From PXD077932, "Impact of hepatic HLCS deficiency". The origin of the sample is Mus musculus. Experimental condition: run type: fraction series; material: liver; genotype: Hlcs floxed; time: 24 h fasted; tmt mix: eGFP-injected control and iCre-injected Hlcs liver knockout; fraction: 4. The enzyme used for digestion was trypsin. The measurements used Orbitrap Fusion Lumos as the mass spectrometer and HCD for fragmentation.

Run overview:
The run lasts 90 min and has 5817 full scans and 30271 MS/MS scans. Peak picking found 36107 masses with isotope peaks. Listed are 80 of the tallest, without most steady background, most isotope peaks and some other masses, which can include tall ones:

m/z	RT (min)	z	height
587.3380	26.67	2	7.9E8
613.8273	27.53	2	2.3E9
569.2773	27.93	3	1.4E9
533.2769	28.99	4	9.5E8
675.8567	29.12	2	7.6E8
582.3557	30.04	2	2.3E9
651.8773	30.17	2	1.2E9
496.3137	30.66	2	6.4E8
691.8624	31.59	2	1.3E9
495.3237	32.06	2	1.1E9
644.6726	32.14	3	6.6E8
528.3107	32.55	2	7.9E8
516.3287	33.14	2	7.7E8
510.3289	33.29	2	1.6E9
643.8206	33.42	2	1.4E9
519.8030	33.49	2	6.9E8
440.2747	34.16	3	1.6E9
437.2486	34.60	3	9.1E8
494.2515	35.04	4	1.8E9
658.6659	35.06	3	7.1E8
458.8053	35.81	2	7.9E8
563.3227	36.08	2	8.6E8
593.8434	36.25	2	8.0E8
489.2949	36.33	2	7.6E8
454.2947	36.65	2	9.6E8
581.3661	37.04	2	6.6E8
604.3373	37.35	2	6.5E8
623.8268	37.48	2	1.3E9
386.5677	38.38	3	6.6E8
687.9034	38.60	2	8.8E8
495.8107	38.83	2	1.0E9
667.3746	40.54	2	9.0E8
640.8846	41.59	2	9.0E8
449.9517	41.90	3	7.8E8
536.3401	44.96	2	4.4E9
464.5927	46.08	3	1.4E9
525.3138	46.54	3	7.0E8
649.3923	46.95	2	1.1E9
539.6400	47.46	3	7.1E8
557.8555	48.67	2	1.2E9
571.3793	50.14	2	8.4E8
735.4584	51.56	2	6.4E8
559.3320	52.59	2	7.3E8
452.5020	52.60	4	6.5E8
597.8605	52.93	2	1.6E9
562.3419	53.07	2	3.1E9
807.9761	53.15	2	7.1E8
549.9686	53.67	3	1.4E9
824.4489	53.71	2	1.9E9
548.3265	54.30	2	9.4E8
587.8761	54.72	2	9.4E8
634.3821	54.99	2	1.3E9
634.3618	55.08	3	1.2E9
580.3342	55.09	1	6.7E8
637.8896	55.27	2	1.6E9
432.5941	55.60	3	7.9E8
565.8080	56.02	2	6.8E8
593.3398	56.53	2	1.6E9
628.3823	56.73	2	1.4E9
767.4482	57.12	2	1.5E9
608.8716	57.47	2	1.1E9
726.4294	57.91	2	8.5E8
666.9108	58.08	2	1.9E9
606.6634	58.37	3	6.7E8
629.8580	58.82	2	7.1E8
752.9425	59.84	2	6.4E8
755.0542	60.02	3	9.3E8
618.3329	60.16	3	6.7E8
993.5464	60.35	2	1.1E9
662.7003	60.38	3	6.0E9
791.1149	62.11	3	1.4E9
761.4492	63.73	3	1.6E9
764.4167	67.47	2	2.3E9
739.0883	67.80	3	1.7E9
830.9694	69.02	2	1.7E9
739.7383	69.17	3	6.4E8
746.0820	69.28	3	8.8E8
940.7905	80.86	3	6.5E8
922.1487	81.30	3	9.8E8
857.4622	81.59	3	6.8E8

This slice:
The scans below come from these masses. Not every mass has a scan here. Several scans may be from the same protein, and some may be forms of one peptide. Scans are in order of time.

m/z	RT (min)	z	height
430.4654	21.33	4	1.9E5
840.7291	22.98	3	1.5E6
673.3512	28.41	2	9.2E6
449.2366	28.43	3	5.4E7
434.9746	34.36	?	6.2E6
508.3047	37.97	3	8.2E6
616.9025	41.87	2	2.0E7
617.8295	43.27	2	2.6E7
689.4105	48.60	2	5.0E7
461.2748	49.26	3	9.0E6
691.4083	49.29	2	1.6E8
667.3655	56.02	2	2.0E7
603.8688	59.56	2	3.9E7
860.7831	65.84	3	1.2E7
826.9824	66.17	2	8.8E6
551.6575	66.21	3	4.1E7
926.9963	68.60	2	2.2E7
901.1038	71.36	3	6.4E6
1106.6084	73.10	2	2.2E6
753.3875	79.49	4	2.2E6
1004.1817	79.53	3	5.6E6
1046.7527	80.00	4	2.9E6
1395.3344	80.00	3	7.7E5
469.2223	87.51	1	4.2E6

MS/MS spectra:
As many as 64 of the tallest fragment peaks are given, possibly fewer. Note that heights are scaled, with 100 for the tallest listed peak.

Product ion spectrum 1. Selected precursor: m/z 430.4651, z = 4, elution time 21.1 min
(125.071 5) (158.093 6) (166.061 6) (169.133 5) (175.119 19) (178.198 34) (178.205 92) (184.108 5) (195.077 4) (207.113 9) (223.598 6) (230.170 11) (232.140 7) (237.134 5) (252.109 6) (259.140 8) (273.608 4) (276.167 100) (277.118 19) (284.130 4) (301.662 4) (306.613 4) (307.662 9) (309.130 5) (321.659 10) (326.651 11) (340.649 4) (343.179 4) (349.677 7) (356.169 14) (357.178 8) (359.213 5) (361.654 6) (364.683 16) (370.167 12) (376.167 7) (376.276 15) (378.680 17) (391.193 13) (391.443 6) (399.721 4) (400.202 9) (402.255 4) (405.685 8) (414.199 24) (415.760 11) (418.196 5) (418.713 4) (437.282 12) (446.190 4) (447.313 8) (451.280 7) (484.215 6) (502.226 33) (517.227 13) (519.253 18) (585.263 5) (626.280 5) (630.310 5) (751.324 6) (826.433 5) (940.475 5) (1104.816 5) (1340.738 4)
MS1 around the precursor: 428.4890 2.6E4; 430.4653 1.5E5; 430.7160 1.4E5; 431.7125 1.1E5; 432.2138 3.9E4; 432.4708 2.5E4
Interpreted peaks: 175.119 [y1 +R], 276.167 [y2 +T], 391.193 [y3 +D], 519.253 [y4 +Q], 378.680 [b7(2+)], 414.199 [b8(2+) +A], 940.475 [b9 +L], 158.093 [y1-NH3], 259.140 [y2-NH3], 502.226 [y4-NH3], 195.077 [b2-NH3], 370.167 [b7-NH3(2+)], 405.685 [b8-NH3(2+)], 184.108 [a2], 309.130 [internal HNG], 446.190 [internal HNGH]
Rank 1: NPVHNGHALLM[Oxidation]QDTR
Confidence: 99%

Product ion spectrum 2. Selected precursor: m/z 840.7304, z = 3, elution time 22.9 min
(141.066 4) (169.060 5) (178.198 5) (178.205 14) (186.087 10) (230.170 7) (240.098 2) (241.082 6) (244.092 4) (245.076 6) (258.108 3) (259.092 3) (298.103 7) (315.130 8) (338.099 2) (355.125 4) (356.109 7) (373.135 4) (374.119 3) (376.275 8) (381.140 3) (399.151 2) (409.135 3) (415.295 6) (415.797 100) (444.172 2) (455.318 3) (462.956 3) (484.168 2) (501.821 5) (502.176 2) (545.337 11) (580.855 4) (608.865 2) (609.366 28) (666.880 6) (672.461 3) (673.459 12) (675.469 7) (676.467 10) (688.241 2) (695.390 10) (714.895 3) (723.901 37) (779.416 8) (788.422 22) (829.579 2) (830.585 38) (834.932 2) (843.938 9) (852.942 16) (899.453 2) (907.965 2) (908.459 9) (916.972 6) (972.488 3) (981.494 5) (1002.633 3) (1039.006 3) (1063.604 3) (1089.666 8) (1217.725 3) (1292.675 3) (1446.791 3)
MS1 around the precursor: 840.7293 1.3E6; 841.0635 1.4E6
Interpreted peaks: 376.275 [y1 +K[TMT6plex]], 830.585 [y3 +PK[TMT6plex]], 415.797 [y3(2+)], 1002.633 [y5 +GD], 501.821 [y5(2+)], 1089.666 [y6 +S], 545.337 [y6(2+)], 580.855 [y7(2+) +A], 1217.725 [y8 +G], 609.366 [y8(2+)], 666.880 [y9(2+) +D], 695.390 [y10(2+) +G], 1446.791 [y11 +G], 723.901 [y11(2+)], 788.422 [y12(2+) +E], 852.942 [y13(2+) +E], 916.972 [y14(2+) +Q], 981.494 [y15(2+) +E], 1039.006 [y16(2+) +D], 186.087 [b2 +AN], 315.130 [b3 +E], 444.172 [b4 +E], 688.241 [b6 +DE], 714.895 [y11-H2O(2+)], 779.416 [y12-H2O(2+)], 843.938 [y13-H2O(2+)], 907.965 [y14-H2O(2+)], 908.459 [y14-NH3(2+)], 972.488 [y15-H2O(2+)], 169.060 [b2-NH3], 298.103 [b3-NH3], 240.098 [internal EQ-H2O], 241.082 [internal EE-H2O], 244.092 [internal NE], 245.076 [internal ED], 258.108 [internal EQ], 259.092 [internal EE], 355.125 [internal NEE-H2O], 356.109 [internal EED-H2O], 373.135 [internal NEE], 374.119 [internal EED], 455.318 [internal PK[TMT6plex]], 502.176 [internal EDEQ], 230.170 [tag ion]
Rank 1: ANEEDEQEEGGDGASGDPK[TMT6plex]K[TMT6plex]
Confidence: 99%

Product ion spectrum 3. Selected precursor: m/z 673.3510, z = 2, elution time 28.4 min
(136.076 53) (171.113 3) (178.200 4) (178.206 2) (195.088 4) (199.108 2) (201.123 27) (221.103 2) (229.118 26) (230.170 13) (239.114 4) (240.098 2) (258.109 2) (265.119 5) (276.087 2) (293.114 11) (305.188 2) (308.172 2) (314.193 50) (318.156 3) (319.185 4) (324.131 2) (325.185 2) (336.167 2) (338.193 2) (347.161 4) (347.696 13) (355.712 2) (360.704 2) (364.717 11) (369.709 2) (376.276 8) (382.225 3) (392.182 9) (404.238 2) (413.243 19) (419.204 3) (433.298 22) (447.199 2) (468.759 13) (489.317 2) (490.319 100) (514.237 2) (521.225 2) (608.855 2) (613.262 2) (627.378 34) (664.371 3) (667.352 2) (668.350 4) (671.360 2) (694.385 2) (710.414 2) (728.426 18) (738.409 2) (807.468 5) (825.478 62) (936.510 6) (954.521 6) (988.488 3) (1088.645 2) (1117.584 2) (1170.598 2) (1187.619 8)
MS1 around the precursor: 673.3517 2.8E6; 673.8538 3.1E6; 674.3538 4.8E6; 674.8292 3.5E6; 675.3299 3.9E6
Interpreted peaks: 376.276 [y1 +K[TMT6plex]], 433.298 [y2 +G], 490.319 [y3 +G], 627.378 [y4 +H], 728.426 [y5 +T], 364.717 [y5(2+)], 825.478 [y6 +P], 413.243 [y6(2+)], 954.521 [y7 +E], 1117.584 [y8 +Y], 229.118 [b2 +DL], 392.182 [b3 +Y], 521.225 [b4 +E], 710.414 [y5-H2O], 355.712 [y5-H2O(2+)], 807.468 [y6-H2O], 404.238 [y6-H2O(2+)], 936.510 [y7-H2O], 468.759 [y7-H2O(2+)], 201.123 [a2], 171.113 [internal PT-CO], 195.088 [internal HG], 199.108 [internal PT], 221.103 [internal TH-H2O], 239.114 [internal TH], 265.119 [internal YE-CO], 293.114 [internal YE], 318.156 [internal PTH-H2O], 336.167 [internal PTH], 136.076 [imm. Y], 230.170 [tag ion]
Rank 1: DLYEPTHGGK[TMT6plex]
Confidence: 99%

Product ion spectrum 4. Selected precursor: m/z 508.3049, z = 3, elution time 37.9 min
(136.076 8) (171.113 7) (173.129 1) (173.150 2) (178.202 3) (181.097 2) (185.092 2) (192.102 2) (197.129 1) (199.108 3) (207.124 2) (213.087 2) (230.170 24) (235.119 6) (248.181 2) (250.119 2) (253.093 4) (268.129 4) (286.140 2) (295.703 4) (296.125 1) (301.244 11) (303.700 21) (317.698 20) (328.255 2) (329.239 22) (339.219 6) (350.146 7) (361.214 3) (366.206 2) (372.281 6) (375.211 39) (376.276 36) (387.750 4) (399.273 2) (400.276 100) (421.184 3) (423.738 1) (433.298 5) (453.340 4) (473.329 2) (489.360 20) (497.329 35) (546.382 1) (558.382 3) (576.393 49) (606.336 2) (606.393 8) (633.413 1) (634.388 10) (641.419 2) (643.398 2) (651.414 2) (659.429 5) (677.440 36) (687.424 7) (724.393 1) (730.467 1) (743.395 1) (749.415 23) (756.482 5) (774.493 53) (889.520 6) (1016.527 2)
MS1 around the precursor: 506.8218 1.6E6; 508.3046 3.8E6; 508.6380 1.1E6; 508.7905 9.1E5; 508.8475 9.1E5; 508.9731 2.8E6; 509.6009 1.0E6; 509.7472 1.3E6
Interpreted peaks: 376.276 [y1 +K[TMT6plex]], 489.360 [y2 +L], 576.393 [y3 +S], 677.440 [y4 +T], 774.493 [y5 +P], 387.750 [y5(2+)], 889.520 [y6 +D], 329.239 [b1 +[TMT6plex]-V], 400.276 [b2 +A], 497.329 [b3 +P], 634.388 [b4 +H], 317.698 [b4(2+)], 749.415 [b5 +D], 375.211 [b5(2+)], 423.738 [b6(2+) +P], 558.382 [y3-H2O], 659.429 [y4-H2O], 756.482 [y5-H2O], 366.206 [b5-H2O(2+)], 301.244 [a1], 372.281 [a2], 606.393 [a4], 171.113 [internal PT-CO], 181.097 [internal PT-H2O], 185.092 [internal DP-CO], 199.108 [internal PT], 207.124 [internal PH-CO], 213.087 [internal DP], 235.119 [internal PH], 253.093 [internal HD], 268.129 [internal PTS-H2O], 286.140 [internal PTS], 350.146 [internal PHD], 421.184 [internal APHD], 230.170 [tag ion]
Rank 1: [TMT6plex]-VAPHDPTSLK[TMT6plex]
Confidence: 99%

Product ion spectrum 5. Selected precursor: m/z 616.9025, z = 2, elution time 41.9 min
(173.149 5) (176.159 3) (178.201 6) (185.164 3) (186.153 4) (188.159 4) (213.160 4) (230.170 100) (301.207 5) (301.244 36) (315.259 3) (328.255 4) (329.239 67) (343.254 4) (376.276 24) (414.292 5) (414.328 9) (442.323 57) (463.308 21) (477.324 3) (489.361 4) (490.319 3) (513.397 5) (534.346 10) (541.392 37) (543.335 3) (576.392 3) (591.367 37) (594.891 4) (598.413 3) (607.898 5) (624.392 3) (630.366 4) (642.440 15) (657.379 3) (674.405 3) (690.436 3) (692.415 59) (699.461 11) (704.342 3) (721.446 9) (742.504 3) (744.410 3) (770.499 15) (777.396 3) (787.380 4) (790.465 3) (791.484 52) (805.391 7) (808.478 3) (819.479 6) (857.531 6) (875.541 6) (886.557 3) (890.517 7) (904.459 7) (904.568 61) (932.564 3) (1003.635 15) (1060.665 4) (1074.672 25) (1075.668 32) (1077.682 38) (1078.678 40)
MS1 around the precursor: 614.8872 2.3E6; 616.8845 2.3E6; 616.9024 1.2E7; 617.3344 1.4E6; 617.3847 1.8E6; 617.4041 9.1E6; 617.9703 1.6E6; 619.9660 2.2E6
Interpreted peaks: 376.276 [y1 +K[TMT6plex]], 463.308 [y2 +S], 534.346 [y3 +A], 591.367 [y4 +G], 692.415 [y5 +T], 791.484 [y6 +V], 904.568 [y7 +I], 329.239 [b1 +[TMT6plex]-V], 442.323 [b2 +I], 541.392 [b3 +V], 642.440 [b4 +T], 699.461 [b5 +G], 770.499 [b6 +A], 857.531 [b7 +S], 674.405 [y5-H2O], 886.557 [y7-H2O], 301.244 [a1], 414.328 [a2], 513.397 [a3], 742.504 [a6], 607.898 [parent-H2O(2+)], 185.164 [internal IV-CO], 213.160 [internal IV], 230.170 [tag ion]
Rank 1: [TMT6plex]-VIVTGASK[TMT6plex]
Confidence: 99%
Looks chimeric with: [TMT6plex]-AIESINK[TMT6plex] (2+), giving 414.292 [b2], 490.319 [y2], 543.335 [b3], 630.366 [b4], 690.436 [y4], 819.479 [y5], 932.564 [y6]

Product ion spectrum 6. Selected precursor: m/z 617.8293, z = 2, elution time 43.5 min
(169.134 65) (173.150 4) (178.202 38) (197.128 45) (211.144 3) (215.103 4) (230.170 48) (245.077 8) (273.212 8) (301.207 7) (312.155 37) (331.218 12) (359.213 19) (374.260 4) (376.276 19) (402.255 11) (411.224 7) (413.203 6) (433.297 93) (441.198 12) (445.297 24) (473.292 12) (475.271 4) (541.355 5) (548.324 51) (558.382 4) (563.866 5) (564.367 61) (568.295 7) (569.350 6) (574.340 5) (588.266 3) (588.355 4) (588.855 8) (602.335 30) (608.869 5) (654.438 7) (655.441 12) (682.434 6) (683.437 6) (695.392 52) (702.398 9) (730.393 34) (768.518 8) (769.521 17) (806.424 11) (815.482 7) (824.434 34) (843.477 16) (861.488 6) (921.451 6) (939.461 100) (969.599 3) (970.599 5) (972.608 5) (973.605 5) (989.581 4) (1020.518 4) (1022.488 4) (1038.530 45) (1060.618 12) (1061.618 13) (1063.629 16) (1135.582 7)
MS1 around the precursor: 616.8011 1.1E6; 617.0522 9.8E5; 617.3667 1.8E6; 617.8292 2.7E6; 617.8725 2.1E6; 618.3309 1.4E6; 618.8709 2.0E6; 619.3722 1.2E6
Interpreted peaks: 376.276 [y1 +K[TMT6plex]], 433.297 [y2 +G], 548.324 [y3 +D], 695.392 [y4 +F], 824.434 [y5 +E], 939.461 [y6 +D], 1038.530 [y7 +V], 1135.582 [y8 +P], 568.295 [y8(2+)], 197.128 [b2 +VP], 411.224 [b4 +VD], 806.424 [y5-H2O], 921.451 [y6-H2O], 1020.518 [y7-H2O], 169.134 [a2], 215.103 [internal VD], 245.077 [internal DE], 312.155 [internal PVD], 441.198 [internal PVDE], 588.266 [internal PVDEF], 230.170 [tag ion]
Rank 1: VPVDEFDGK[TMT6plex]
Confidence: 99%

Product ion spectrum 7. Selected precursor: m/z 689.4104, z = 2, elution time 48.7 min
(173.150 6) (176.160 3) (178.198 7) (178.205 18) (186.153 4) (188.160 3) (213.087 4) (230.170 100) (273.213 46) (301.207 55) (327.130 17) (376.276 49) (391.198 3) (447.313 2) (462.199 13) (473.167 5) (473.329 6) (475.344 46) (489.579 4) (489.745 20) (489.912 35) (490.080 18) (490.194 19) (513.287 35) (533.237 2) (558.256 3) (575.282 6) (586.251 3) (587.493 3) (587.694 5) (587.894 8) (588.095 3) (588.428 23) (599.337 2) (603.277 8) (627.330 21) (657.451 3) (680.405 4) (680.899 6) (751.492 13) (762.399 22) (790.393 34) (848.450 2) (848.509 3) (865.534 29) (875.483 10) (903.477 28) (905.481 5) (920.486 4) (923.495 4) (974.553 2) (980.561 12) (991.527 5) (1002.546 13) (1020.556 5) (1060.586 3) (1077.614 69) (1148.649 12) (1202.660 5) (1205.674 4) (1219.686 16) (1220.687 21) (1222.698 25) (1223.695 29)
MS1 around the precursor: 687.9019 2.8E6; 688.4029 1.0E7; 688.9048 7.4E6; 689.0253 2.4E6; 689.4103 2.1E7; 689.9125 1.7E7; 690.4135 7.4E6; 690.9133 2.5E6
Interpreted peaks: 376.276 [y1 +K[TMT6plex]], 475.344 [y2 +V], 588.428 [y3 +I], 751.492 [y4 +Y], 865.534 [y5 +N], 980.561 [y6 +D], 1077.614 [y7 +P], 301.207 [b1 +[TMT6plex]-A], 513.287 [b3 +PD], 627.330 [b4 +N], 790.393 [b5 +Y], 903.477 [b6 +I], 1002.546 [b7 +V], 848.509 [y5-NH3], 1060.586 [y7-NH3], 273.213 [a1], 599.337 [a4], 762.399 [a5], 875.483 [a6], 974.553 [a7], 680.405 [parent-H2O(2+)], 680.899 [parent-NH3(2+)], 213.087 [internal PD], 327.130 [internal PDN], 391.198 [internal NYI], 490.194 [internal PDNY], 603.277 [internal PDNYI], 230.170 [tag ion]
Rank 1: [TMT6plex]-APDNYIVK[TMT6plex]
Confidence: 99%

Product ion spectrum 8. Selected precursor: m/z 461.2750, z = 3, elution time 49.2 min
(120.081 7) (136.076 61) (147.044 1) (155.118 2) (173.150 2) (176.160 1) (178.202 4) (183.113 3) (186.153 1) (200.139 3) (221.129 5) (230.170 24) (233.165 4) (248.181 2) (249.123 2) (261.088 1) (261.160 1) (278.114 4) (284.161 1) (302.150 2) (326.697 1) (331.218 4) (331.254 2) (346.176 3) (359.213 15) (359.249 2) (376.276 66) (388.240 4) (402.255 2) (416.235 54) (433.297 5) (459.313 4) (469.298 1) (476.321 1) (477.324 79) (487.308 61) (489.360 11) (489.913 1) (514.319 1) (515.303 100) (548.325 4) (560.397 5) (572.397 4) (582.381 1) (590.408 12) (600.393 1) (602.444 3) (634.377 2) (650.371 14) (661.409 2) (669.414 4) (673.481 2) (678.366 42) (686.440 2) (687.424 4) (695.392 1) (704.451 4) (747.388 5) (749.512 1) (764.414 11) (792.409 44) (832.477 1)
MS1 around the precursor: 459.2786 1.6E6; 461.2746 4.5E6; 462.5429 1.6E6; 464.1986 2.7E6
Interpreted peaks: 376.276 [y1 +K[TMT6plex]], 477.324 [y2 +T], 590.408 [y3 +L], 704.451 [y4 +N], 359.213 [b1 +[TMT6plex]-E], 416.235 [b2 +G], 515.303 [b3 +V], 678.366 [b4 +Y], 792.409 [b5 +N], 359.249 [y1-NH3], 459.313 [y2-H2O], 572.397 [y3-H2O], 686.440 [y4-H2O], 687.424 [y4-NH3], 331.218 [a1], 388.240 [a2], 487.308 [a3], 650.371 [a4], 764.414 [a5], 278.114 [internal YN], 136.076 [imm. Y], 230.170 [tag ion]
Rank 1: [TMT6plex]-EGVYNLTK[TMT6plex]
Confidence: 99%

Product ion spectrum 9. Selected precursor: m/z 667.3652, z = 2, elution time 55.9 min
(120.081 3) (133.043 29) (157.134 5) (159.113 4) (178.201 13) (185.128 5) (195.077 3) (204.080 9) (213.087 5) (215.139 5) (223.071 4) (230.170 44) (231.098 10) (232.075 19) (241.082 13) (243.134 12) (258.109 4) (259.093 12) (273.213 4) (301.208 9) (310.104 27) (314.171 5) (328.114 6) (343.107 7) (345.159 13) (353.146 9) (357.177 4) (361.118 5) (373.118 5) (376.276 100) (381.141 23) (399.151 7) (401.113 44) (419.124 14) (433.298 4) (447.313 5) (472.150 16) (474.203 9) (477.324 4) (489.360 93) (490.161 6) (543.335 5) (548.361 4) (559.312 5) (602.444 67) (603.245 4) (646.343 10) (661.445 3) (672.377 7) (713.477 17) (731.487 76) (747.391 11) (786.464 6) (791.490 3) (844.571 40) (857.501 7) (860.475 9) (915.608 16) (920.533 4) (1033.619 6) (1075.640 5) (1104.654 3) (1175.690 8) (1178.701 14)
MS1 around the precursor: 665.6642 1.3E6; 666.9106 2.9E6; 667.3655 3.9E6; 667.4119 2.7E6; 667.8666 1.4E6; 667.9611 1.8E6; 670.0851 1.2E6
Interpreted peaks: 376.276 [y1 +K[TMT6plex]], 489.360 [y2 +I], 602.444 [y3 +I], 731.487 [y4 +E], 844.571 [y5 +L], 915.608 [y6 +A], 1075.640 [y7 +C[Carbamidomethyl]], 259.093 [b2 +EE], 419.124 [b3 +C[Carbamidomethyl]], 490.161 [b4 +A], 603.245 [b5 +L], 713.477 [y4-H2O], 241.082 [b2-H2O], 401.113 [b3-H2O], 472.150 [b4-H2O], 231.098 [a2], 157.134 [internal AL-CO], 185.128 [internal AL], 204.080 [internal C[Carbamidomethyl]A-CO], 215.139 [internal LE-CO], 232.075 [internal C[Carbamidomethyl]A], 243.134 [internal LE], 314.171 [internal ALE], 343.107 [internal EC[Carbamidomethyl]A-H2O], 345.159 [internal C[Carbamidomethyl]AL], 361.118 [internal EC[Carbamidomethyl]A], 474.203 [internal EC[Carbamidomethyl]AL], 133.043 [imm. C(cam)], 230.170 [tag ion]
Rank 1: EEC[Carbamidomethyl]ALEIIK[TMT6plex]
Confidence: 99%

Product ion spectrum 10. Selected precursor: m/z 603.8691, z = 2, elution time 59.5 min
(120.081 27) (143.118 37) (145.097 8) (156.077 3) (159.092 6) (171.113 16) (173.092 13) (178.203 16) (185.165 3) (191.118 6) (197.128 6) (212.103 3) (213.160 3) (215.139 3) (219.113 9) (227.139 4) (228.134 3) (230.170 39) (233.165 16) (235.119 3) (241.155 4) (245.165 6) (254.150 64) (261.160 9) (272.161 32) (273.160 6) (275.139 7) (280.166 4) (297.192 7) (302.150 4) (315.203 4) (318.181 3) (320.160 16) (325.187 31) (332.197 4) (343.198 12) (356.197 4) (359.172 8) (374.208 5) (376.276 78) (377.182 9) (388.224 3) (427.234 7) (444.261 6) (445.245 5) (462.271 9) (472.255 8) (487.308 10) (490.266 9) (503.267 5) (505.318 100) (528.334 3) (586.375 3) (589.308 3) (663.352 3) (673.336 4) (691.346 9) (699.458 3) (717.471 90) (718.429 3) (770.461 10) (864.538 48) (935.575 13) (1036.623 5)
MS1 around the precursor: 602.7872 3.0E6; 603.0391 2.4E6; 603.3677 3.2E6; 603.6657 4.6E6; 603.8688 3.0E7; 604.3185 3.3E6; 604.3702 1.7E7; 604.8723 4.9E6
Interpreted peaks: 376.276 [y1 +K[TMT6plex]], 505.318 [y2 +E], 717.471 [y4 +IV], 864.538 [y5 +F], 935.575 [y6 +A], 1036.623 [y7 +T], 171.113 [b2 +GI], 272.161 [b3 +T], 343.198 [b4 +A], 490.266 [b5 +F], 487.308 [y2-H2O], 586.375 [y3-H2O], 699.458 [y4-H2O], 254.150 [b3-H2O], 325.187 [b4-H2O], 472.255 [b5-H2O], 143.118 [a2], 315.203 [a4], 462.271 [a5], 145.097 [internal TA-CO], 173.092 [internal TA], 185.165 [internal IV-CO], 191.118 [internal AF-CO], 197.128 [internal IT-H2O], 213.160 [internal IV], 215.139 [internal IT], 219.113 [internal AF], 233.165 [internal FI-CO], 261.160 [internal FI], 302.150 [internal TAF-H2O], 320.160 [internal TAF], 332.197 [internal AFI], 120.081 [imm. F], 230.170 [tag ion]
Rank 1: GITAFIVEK[TMT6plex]
Confidence: 99%

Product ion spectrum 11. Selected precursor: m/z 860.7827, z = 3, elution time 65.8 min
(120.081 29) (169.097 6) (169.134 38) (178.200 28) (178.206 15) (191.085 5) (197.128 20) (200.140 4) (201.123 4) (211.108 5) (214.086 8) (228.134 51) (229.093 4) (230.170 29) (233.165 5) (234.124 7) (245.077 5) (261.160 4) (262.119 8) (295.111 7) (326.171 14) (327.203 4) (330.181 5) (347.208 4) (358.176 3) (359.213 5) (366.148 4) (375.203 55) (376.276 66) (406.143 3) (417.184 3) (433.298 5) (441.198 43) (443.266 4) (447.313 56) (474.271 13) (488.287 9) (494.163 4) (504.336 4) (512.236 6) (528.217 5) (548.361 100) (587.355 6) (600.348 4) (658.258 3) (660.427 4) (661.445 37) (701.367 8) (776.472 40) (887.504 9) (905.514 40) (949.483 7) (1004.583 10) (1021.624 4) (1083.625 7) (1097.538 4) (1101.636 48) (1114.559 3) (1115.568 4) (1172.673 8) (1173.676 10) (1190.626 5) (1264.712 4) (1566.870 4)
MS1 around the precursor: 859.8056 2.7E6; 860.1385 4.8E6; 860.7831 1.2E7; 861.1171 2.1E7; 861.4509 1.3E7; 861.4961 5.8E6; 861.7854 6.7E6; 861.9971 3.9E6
Interpreted peaks: 376.276 [y1 +K[TMT6plex]], 447.313 [y2 +A], 548.361 [y3 +T], 661.445 [y4 +I], 776.472 [y5 +D], 905.514 [y6 +E], 1004.583 [y7 +V], 1101.636 [y8 +P], 1172.673 [y9 +A], 228.134 [b2 +IN], 375.203 [b3 +F], 488.287 [b4 +L], 587.355 [b5 +V], 1114.559 [b11], 887.504 [y6-H2O], 1083.625 [y8-H2O], 211.108 [b2-NH3], 358.176 [b3-NH3], 1097.538 [b11-NH3], 200.140 [a2], 347.208 [a3], 169.097 [internal AP], 169.134 [internal PV-CO], 197.128 [internal PV], 229.093 [internal NN], 233.165 [internal FL-CO], 234.124 [internal NF-CO], 245.077 [internal ED], 261.160 [internal FL], 262.119 [internal NF], 295.111 [internal FM[Oxidation]], 326.171 [internal PVE], 327.203 [internal LVN], 366.148 [internal FM[Oxidation]A], 441.198 [internal PVED], 474.271 [internal NFLV], 120.081 [imm. F], 230.170 [tag ion], 1115.568 [b11 iso1], 1173.676 [y9 iso1]
Rank 1: INFLVNNGGGQFM[Oxidation]APVEDITAK[TMT6plex]
Confidence: 99%

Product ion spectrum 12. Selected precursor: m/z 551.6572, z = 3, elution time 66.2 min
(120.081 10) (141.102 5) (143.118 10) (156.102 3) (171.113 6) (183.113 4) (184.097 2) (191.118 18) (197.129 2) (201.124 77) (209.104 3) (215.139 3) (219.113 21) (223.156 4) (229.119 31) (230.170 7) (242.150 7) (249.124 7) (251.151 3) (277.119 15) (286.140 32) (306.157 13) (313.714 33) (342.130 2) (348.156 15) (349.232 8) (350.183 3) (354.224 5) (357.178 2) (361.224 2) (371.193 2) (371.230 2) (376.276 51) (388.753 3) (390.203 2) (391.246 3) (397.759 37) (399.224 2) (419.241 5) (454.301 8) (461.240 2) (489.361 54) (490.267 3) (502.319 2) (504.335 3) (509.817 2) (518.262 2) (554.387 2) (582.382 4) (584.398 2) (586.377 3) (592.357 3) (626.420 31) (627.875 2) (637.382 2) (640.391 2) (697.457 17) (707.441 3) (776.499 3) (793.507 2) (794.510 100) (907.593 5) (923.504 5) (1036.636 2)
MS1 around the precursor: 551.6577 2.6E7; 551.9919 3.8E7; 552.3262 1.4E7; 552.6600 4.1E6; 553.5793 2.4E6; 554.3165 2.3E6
Interpreted peaks: 376.276 [y1 +K[TMT6plex]], 489.361 [y2 +I], 626.420 [y3 +H], 313.714 [y3(2+)], 697.457 [y4 +A], 349.232 [y4(2+)], 794.510 [y5 +P], 397.759 [y5(2+)], 907.593 [y6 +I], 454.301 [y6(2+)], 1036.636 [y7 +E], 592.357 [y8(2+) +F], 627.875 [y9(2+) +A], 229.119 [b2 +DL], 286.140 [b3 +G], 399.224 [b4 +L], 509.817 [y7-H2O(2+)], 201.124 [a2], 371.230 [a4], 143.118 [internal LG-CO], 171.113 [internal LG], 191.118 [internal AF-CO], 209.104 [internal AH], 219.113 [internal AF], 223.156 [internal HI-CO], 242.150 [internal GLA], 249.124 [internal FE-CO], 251.151 [internal HI], 277.119 [internal FE], 306.157 [internal PAH], 348.156 [internal AFE], 390.203 [internal FEI], 419.241 [internal IPAH], 461.240 [internal LAFE], 120.081 [imm. F], 230.170 [tag ion]
Rank 1: DLGLAFEIPAHIK[TMT6plex]
Confidence: 99%

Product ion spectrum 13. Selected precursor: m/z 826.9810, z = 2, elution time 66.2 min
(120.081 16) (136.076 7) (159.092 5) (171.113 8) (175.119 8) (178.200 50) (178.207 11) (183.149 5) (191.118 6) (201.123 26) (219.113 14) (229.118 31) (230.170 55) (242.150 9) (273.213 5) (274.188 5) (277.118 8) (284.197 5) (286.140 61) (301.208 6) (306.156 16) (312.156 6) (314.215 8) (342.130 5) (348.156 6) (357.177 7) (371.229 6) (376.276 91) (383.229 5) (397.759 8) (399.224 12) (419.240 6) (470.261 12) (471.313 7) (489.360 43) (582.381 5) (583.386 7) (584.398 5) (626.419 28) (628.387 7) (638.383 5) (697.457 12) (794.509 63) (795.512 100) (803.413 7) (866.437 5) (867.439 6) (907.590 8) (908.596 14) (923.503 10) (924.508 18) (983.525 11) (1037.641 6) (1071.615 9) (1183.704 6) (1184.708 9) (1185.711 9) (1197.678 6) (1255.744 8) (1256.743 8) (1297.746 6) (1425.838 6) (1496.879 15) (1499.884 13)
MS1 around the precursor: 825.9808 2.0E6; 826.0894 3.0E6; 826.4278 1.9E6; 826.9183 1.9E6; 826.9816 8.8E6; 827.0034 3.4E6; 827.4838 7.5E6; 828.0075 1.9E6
Same neutral mass as scan 12, at another charge and at about the same time. The peaks in common include scan 12's b3, b4, y1, y2, y3, y4, y5 and y6.
Interpreted peaks: 376.276 [y1 +K[TMT6plex]], 489.360 [y2 +I], 626.419 [y3 +H], 697.457 [y4 +A], 794.509 [y5 +P], 907.590 [y6 +I], 1183.704 [y8 +FE], 229.118 [b2 +DL], 286.140 [b3 +G], 399.224 [b4 +L], 470.261 [b5 +A], 201.123 [a2], 371.229 [a4], 171.113 [internal LG], 191.118 [internal AF-CO], 219.113 [internal AF], 242.150 [internal GLA], 277.118 [internal FE], 284.197 [internal LGL], 306.156 [internal PAH], 348.156 [internal AFE], 419.240 [internal IPAH], 120.081 [imm. F], 230.170 [tag ion]
Rank 1: DLGLAFEIPAHIK[TMT6plex]
Confidence: 99%

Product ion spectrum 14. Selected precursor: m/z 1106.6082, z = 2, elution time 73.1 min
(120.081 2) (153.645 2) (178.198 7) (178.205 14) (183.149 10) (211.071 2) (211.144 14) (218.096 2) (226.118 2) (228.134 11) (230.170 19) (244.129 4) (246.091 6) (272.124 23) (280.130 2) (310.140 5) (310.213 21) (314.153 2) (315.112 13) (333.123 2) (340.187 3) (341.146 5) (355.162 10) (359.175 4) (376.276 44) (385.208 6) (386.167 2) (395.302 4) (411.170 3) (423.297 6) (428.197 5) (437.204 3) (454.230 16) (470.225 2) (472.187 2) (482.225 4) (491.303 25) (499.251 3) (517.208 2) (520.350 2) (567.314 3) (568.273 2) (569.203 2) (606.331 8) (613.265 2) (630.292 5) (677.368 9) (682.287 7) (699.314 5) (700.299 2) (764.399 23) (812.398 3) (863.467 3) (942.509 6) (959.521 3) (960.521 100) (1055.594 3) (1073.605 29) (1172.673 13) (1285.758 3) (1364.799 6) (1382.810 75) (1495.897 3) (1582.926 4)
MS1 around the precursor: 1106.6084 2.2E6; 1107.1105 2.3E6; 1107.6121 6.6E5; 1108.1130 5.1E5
Interpreted peaks: 376.276 [y1 +K[TMT6plex]], 491.303 [y2 +D], 606.331 [y3 +D], 677.368 [y4 +A], 764.399 [y5 +S], 863.467 [y6 +V], 960.521 [y7 +P], 1073.605 [y8 +L], 1172.673 [y9 +V], 1285.758 [y10 +I], 1382.810 [y11 +P], 1495.897 [y12 +I], 1582.926 [y13 +S], 272.124 [b3 +DGV], 385.208 [b4 +I], 499.251 [b5 +N], 630.292 [b6 +M], 942.509 [y7-H2O], 1055.594 [y8-H2O], 1364.799 [y11-H2O], 482.225 [b5-NH3], 613.265 [b6-NH3], 699.314 [b7-H2O], 700.299 [b7-NH3], 812.398 [b8-H2O], 244.129 [a3], 183.149 [internal IP-CO], 211.144 [internal IP], 218.096 [internal NM-CO], 228.134 [internal IN], 246.091 [internal NM], 310.213 [internal PIV], 315.112 [internal NMS-H2O], 333.123 [internal NMS], 359.175 [internal INM], 423.297 [internal IPIV], 470.225 [internal PVSAD], 520.350 [internal PIVLP], 230.170 [tag ion]
Rank 1: DGVINMSIPIVLPVSADDK[TMT6plex]
Confidence: 99%

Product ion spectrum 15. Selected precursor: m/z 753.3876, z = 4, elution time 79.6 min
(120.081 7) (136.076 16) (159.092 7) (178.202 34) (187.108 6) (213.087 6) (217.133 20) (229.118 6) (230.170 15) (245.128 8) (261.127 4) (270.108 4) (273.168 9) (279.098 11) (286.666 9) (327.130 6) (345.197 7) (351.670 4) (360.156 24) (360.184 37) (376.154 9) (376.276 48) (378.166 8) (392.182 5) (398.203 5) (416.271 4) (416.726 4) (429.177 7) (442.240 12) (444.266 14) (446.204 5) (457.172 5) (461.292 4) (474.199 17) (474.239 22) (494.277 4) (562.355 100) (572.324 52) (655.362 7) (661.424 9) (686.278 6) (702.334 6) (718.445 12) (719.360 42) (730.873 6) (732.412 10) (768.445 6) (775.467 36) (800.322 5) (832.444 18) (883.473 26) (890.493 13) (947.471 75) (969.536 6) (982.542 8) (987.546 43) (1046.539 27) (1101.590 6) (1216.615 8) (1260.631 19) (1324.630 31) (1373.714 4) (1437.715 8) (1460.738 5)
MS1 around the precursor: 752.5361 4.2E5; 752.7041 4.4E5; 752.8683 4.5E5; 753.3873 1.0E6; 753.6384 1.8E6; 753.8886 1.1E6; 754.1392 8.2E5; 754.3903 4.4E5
Interpreted peaks: 376.276 [y1 +K[TMT6plex]], 562.355 [y2 +W], 661.424 [y3 +V], 718.445 [y4 +G], 775.467 [y5 +G], 890.493 [y6 +D], 987.546 [y7 +P], 494.277 [y7(2+)], 1101.590 [y8 +N], 1216.615 [y9 +D], 1460.738 [y11 +PF], 730.873 [y11(2+)], 345.197 [b1 +[TMT6plex]-D], 444.266 [b2 +V], 572.324 [b3 +Q], 719.360 [b4 +M[Oxidation]], 832.444 [b5 +L], 947.471 [b6 +D], 1046.539 [b7 +V], 1324.630 [b9 +YD], 1437.715 [b10 +L], 273.168 [y2-NH3(2+)], 969.536 [y7-H2O], 655.362 [b4-CH4SO], 702.334 [b4-NH3], 768.445 [b5-CH4SO], 883.473 [b6-CH4SO], 982.542 [b7-CH4SO], 1260.631 [b9-CH4SO], 1373.714 [b10-CH4SO], 416.271 [a2], 213.087 [internal PD], 217.133 [internal PF-CO], 229.118 [internal LD], 245.128 [internal PF], 261.127 [internal M[Oxidation]L], 270.108 [internal PDG], 279.098 [internal YD], 327.130 [internal DNP], 360.156 [internal PFD], 376.154 [internal M[Oxidation]LD], 378.166 [internal DVY], 392.182 [internal YDL], 474.199 [internal PFDN], 686.278 [internal PFDNPD], 120.081 [imm. F], 136.076 [imm. Y], 159.092 [imm. W], 230.170 [tag ion]
Rank 1: [TMT6plex]-DVQM[Oxidation]LDVYDLIPFDNPDGGVWK[TMT6plex]
Confidence: 99%

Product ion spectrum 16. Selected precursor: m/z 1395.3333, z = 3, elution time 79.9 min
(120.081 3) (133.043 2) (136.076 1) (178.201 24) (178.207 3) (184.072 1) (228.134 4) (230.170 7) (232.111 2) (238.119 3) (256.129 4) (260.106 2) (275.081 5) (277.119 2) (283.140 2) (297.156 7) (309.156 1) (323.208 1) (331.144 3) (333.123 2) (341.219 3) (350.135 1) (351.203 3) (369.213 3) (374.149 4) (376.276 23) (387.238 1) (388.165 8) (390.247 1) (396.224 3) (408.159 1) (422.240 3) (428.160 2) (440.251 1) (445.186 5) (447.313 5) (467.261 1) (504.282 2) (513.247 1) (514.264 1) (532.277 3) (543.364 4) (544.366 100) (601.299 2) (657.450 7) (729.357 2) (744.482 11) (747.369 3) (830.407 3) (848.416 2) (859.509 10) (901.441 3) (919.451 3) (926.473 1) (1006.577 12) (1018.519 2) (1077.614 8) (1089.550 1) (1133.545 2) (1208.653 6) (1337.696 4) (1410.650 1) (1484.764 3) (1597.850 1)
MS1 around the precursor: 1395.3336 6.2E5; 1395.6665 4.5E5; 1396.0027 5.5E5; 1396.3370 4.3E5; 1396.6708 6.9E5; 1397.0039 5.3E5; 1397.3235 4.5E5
Interpreted peaks: 376.276 [y1 +K[TMT6plex]], 447.313 [y2 +A], 544.366 [y3 +P], 657.450 [y4 +I], 744.482 [y5 +S], 859.509 [y6 +D], 1006.577 [y7 +F], 1077.614 [y8 +A], 1208.653 [y9 +M], 1337.696 [y10 +E], 1484.764 [y11 +F], 1597.850 [y12 +L], 228.134 [b2 +IN], 388.165 [b3 +C[Carbamidomethyl]], 926.473 [b9], 1089.550 [b10 +Y], 232.111 [internal C[Carbamidomethyl]V-CO], 238.119 [internal PGT-H2O], 256.129 [internal PGT], 260.106 [internal C[Carbamidomethyl]V], 275.081 [internal NC[Carbamidomethyl]], 277.119 [internal FE], 331.144 [internal C[Carbamidomethyl]VA], 333.123 [internal M[Oxidation]GQ], 350.135 [internal YGE], 369.213 [internal PGTI], 374.149 [internal NC[Carbamidomethyl]V], 408.159 [internal FEM], 445.186 [internal NC[Carbamidomethyl]VA], 532.277 [internal PGTIY], 120.081 [imm. F], 133.043 [imm. C(cam)], 136.076 [imm. Y], 230.170 [tag ion]
Rank 1: INC[Carbamidomethyl]VAPGTIYSQTAVDNYGEM[Oxidation]GQTLFEMAFDSIPAK[TMT6plex]
Confidence: 90%

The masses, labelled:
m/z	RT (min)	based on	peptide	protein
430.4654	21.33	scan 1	NPVHNGHALLM[Oxidation]QDTR	Papss2
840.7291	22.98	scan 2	ANEEDEQEEGGDGASGDPK[TMT6plex]K[TMT6plex]	Pdap1
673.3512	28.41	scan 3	DLYEPTHGGK[TMT6plex]	Papss2
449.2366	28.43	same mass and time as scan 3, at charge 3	DLYEPTHGGK[TMT6plex]	Papss2
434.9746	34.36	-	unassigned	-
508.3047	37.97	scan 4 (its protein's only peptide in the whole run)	[TMT6plex]-VAPHDPTSLK[TMT6plex]	Lifr (rests on one peptide)
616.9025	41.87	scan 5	[TMT6plex]-VIVTGASK[TMT6plex]	Hsd11b1
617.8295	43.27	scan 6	VPVDEFDGK[TMT6plex]	Ddx1
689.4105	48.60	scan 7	[TMT6plex]-APDNYIVK[TMT6plex]	Ddx1
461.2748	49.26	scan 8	[TMT6plex]-EGVYNLTK[TMT6plex]	Pecr
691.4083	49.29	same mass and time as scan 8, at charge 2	[TMT6plex]-EGVYNLTK[TMT6plex]	Pecr
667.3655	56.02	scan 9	EEC[Carbamidomethyl]ALEIIK[TMT6plex]	Hsd11b1
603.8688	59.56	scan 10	GITAFIVEK[TMT6plex]	Ivd
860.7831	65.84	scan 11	INFLVNNGGGQFM[Oxidation]APVEDITAK[TMT6plex]	Pecr
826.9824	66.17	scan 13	DLGLAFEIPAHIK[TMT6plex]	Ddx1
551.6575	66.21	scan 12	DLGLAFEIPAHIK[TMT6plex]	Ddx1
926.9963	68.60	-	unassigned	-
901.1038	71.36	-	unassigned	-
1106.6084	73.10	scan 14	DGVINMSIPIVLPVSADDK[TMT6plex]	Papss2
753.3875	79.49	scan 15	[TMT6plex]-DVQM[Oxidation]LDVYDLIPFDNPDGGVWK[TMT6plex]	Man2a1
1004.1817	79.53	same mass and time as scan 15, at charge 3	[TMT6plex]-DVQM[Oxidation]LDVYDLIPFDNPDGGVWK[TMT6plex]	Man2a1
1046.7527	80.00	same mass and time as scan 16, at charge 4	INC[Carbamidomethyl]VAPGTIYSQTAVDNYGEM[Oxidation]GQTLFEMAFDSIPAK[TMT6plex]	Pecr
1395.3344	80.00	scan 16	INC[Carbamidomethyl]VAPGTIYSQTAVDNYGEM[Oxidation]GQTLFEMAFDSIPAK[TMT6plex]	Pecr
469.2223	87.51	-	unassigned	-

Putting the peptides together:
- Scans 1, 3 and 14: 3 peptides of Bifunctional 3'-phosphoadenosine 5'-phosphosulfate synthase 2 (Papss2, O88428). These scans cover residues 295-313, 418-432 and 531-540 of its 621 residues.
- Scans 5 and 9: 2 peptides of 11-beta-hydroxysteroid dehydrogenase 1 (Hsd11b1, P50172). These scans cover residues 37-44 and 239-247 of its 292 residues.
- Scans 6, 7, 12 and 13: 3 peptides of ATP-dependent RNA helicase DDX1 (Ddx1, Q91VR5). These scans cover residues 211-223, 261-268 and 679-687 of its 740 residues.
- Scans 8, 11 and 16: 3 peptides of Peroxisomal trans-2-enoyl-CoA reductase (Pecr, Q99MZ7). These scans cover residues 101-122, 176-183 and 196-231 of its 303 residues.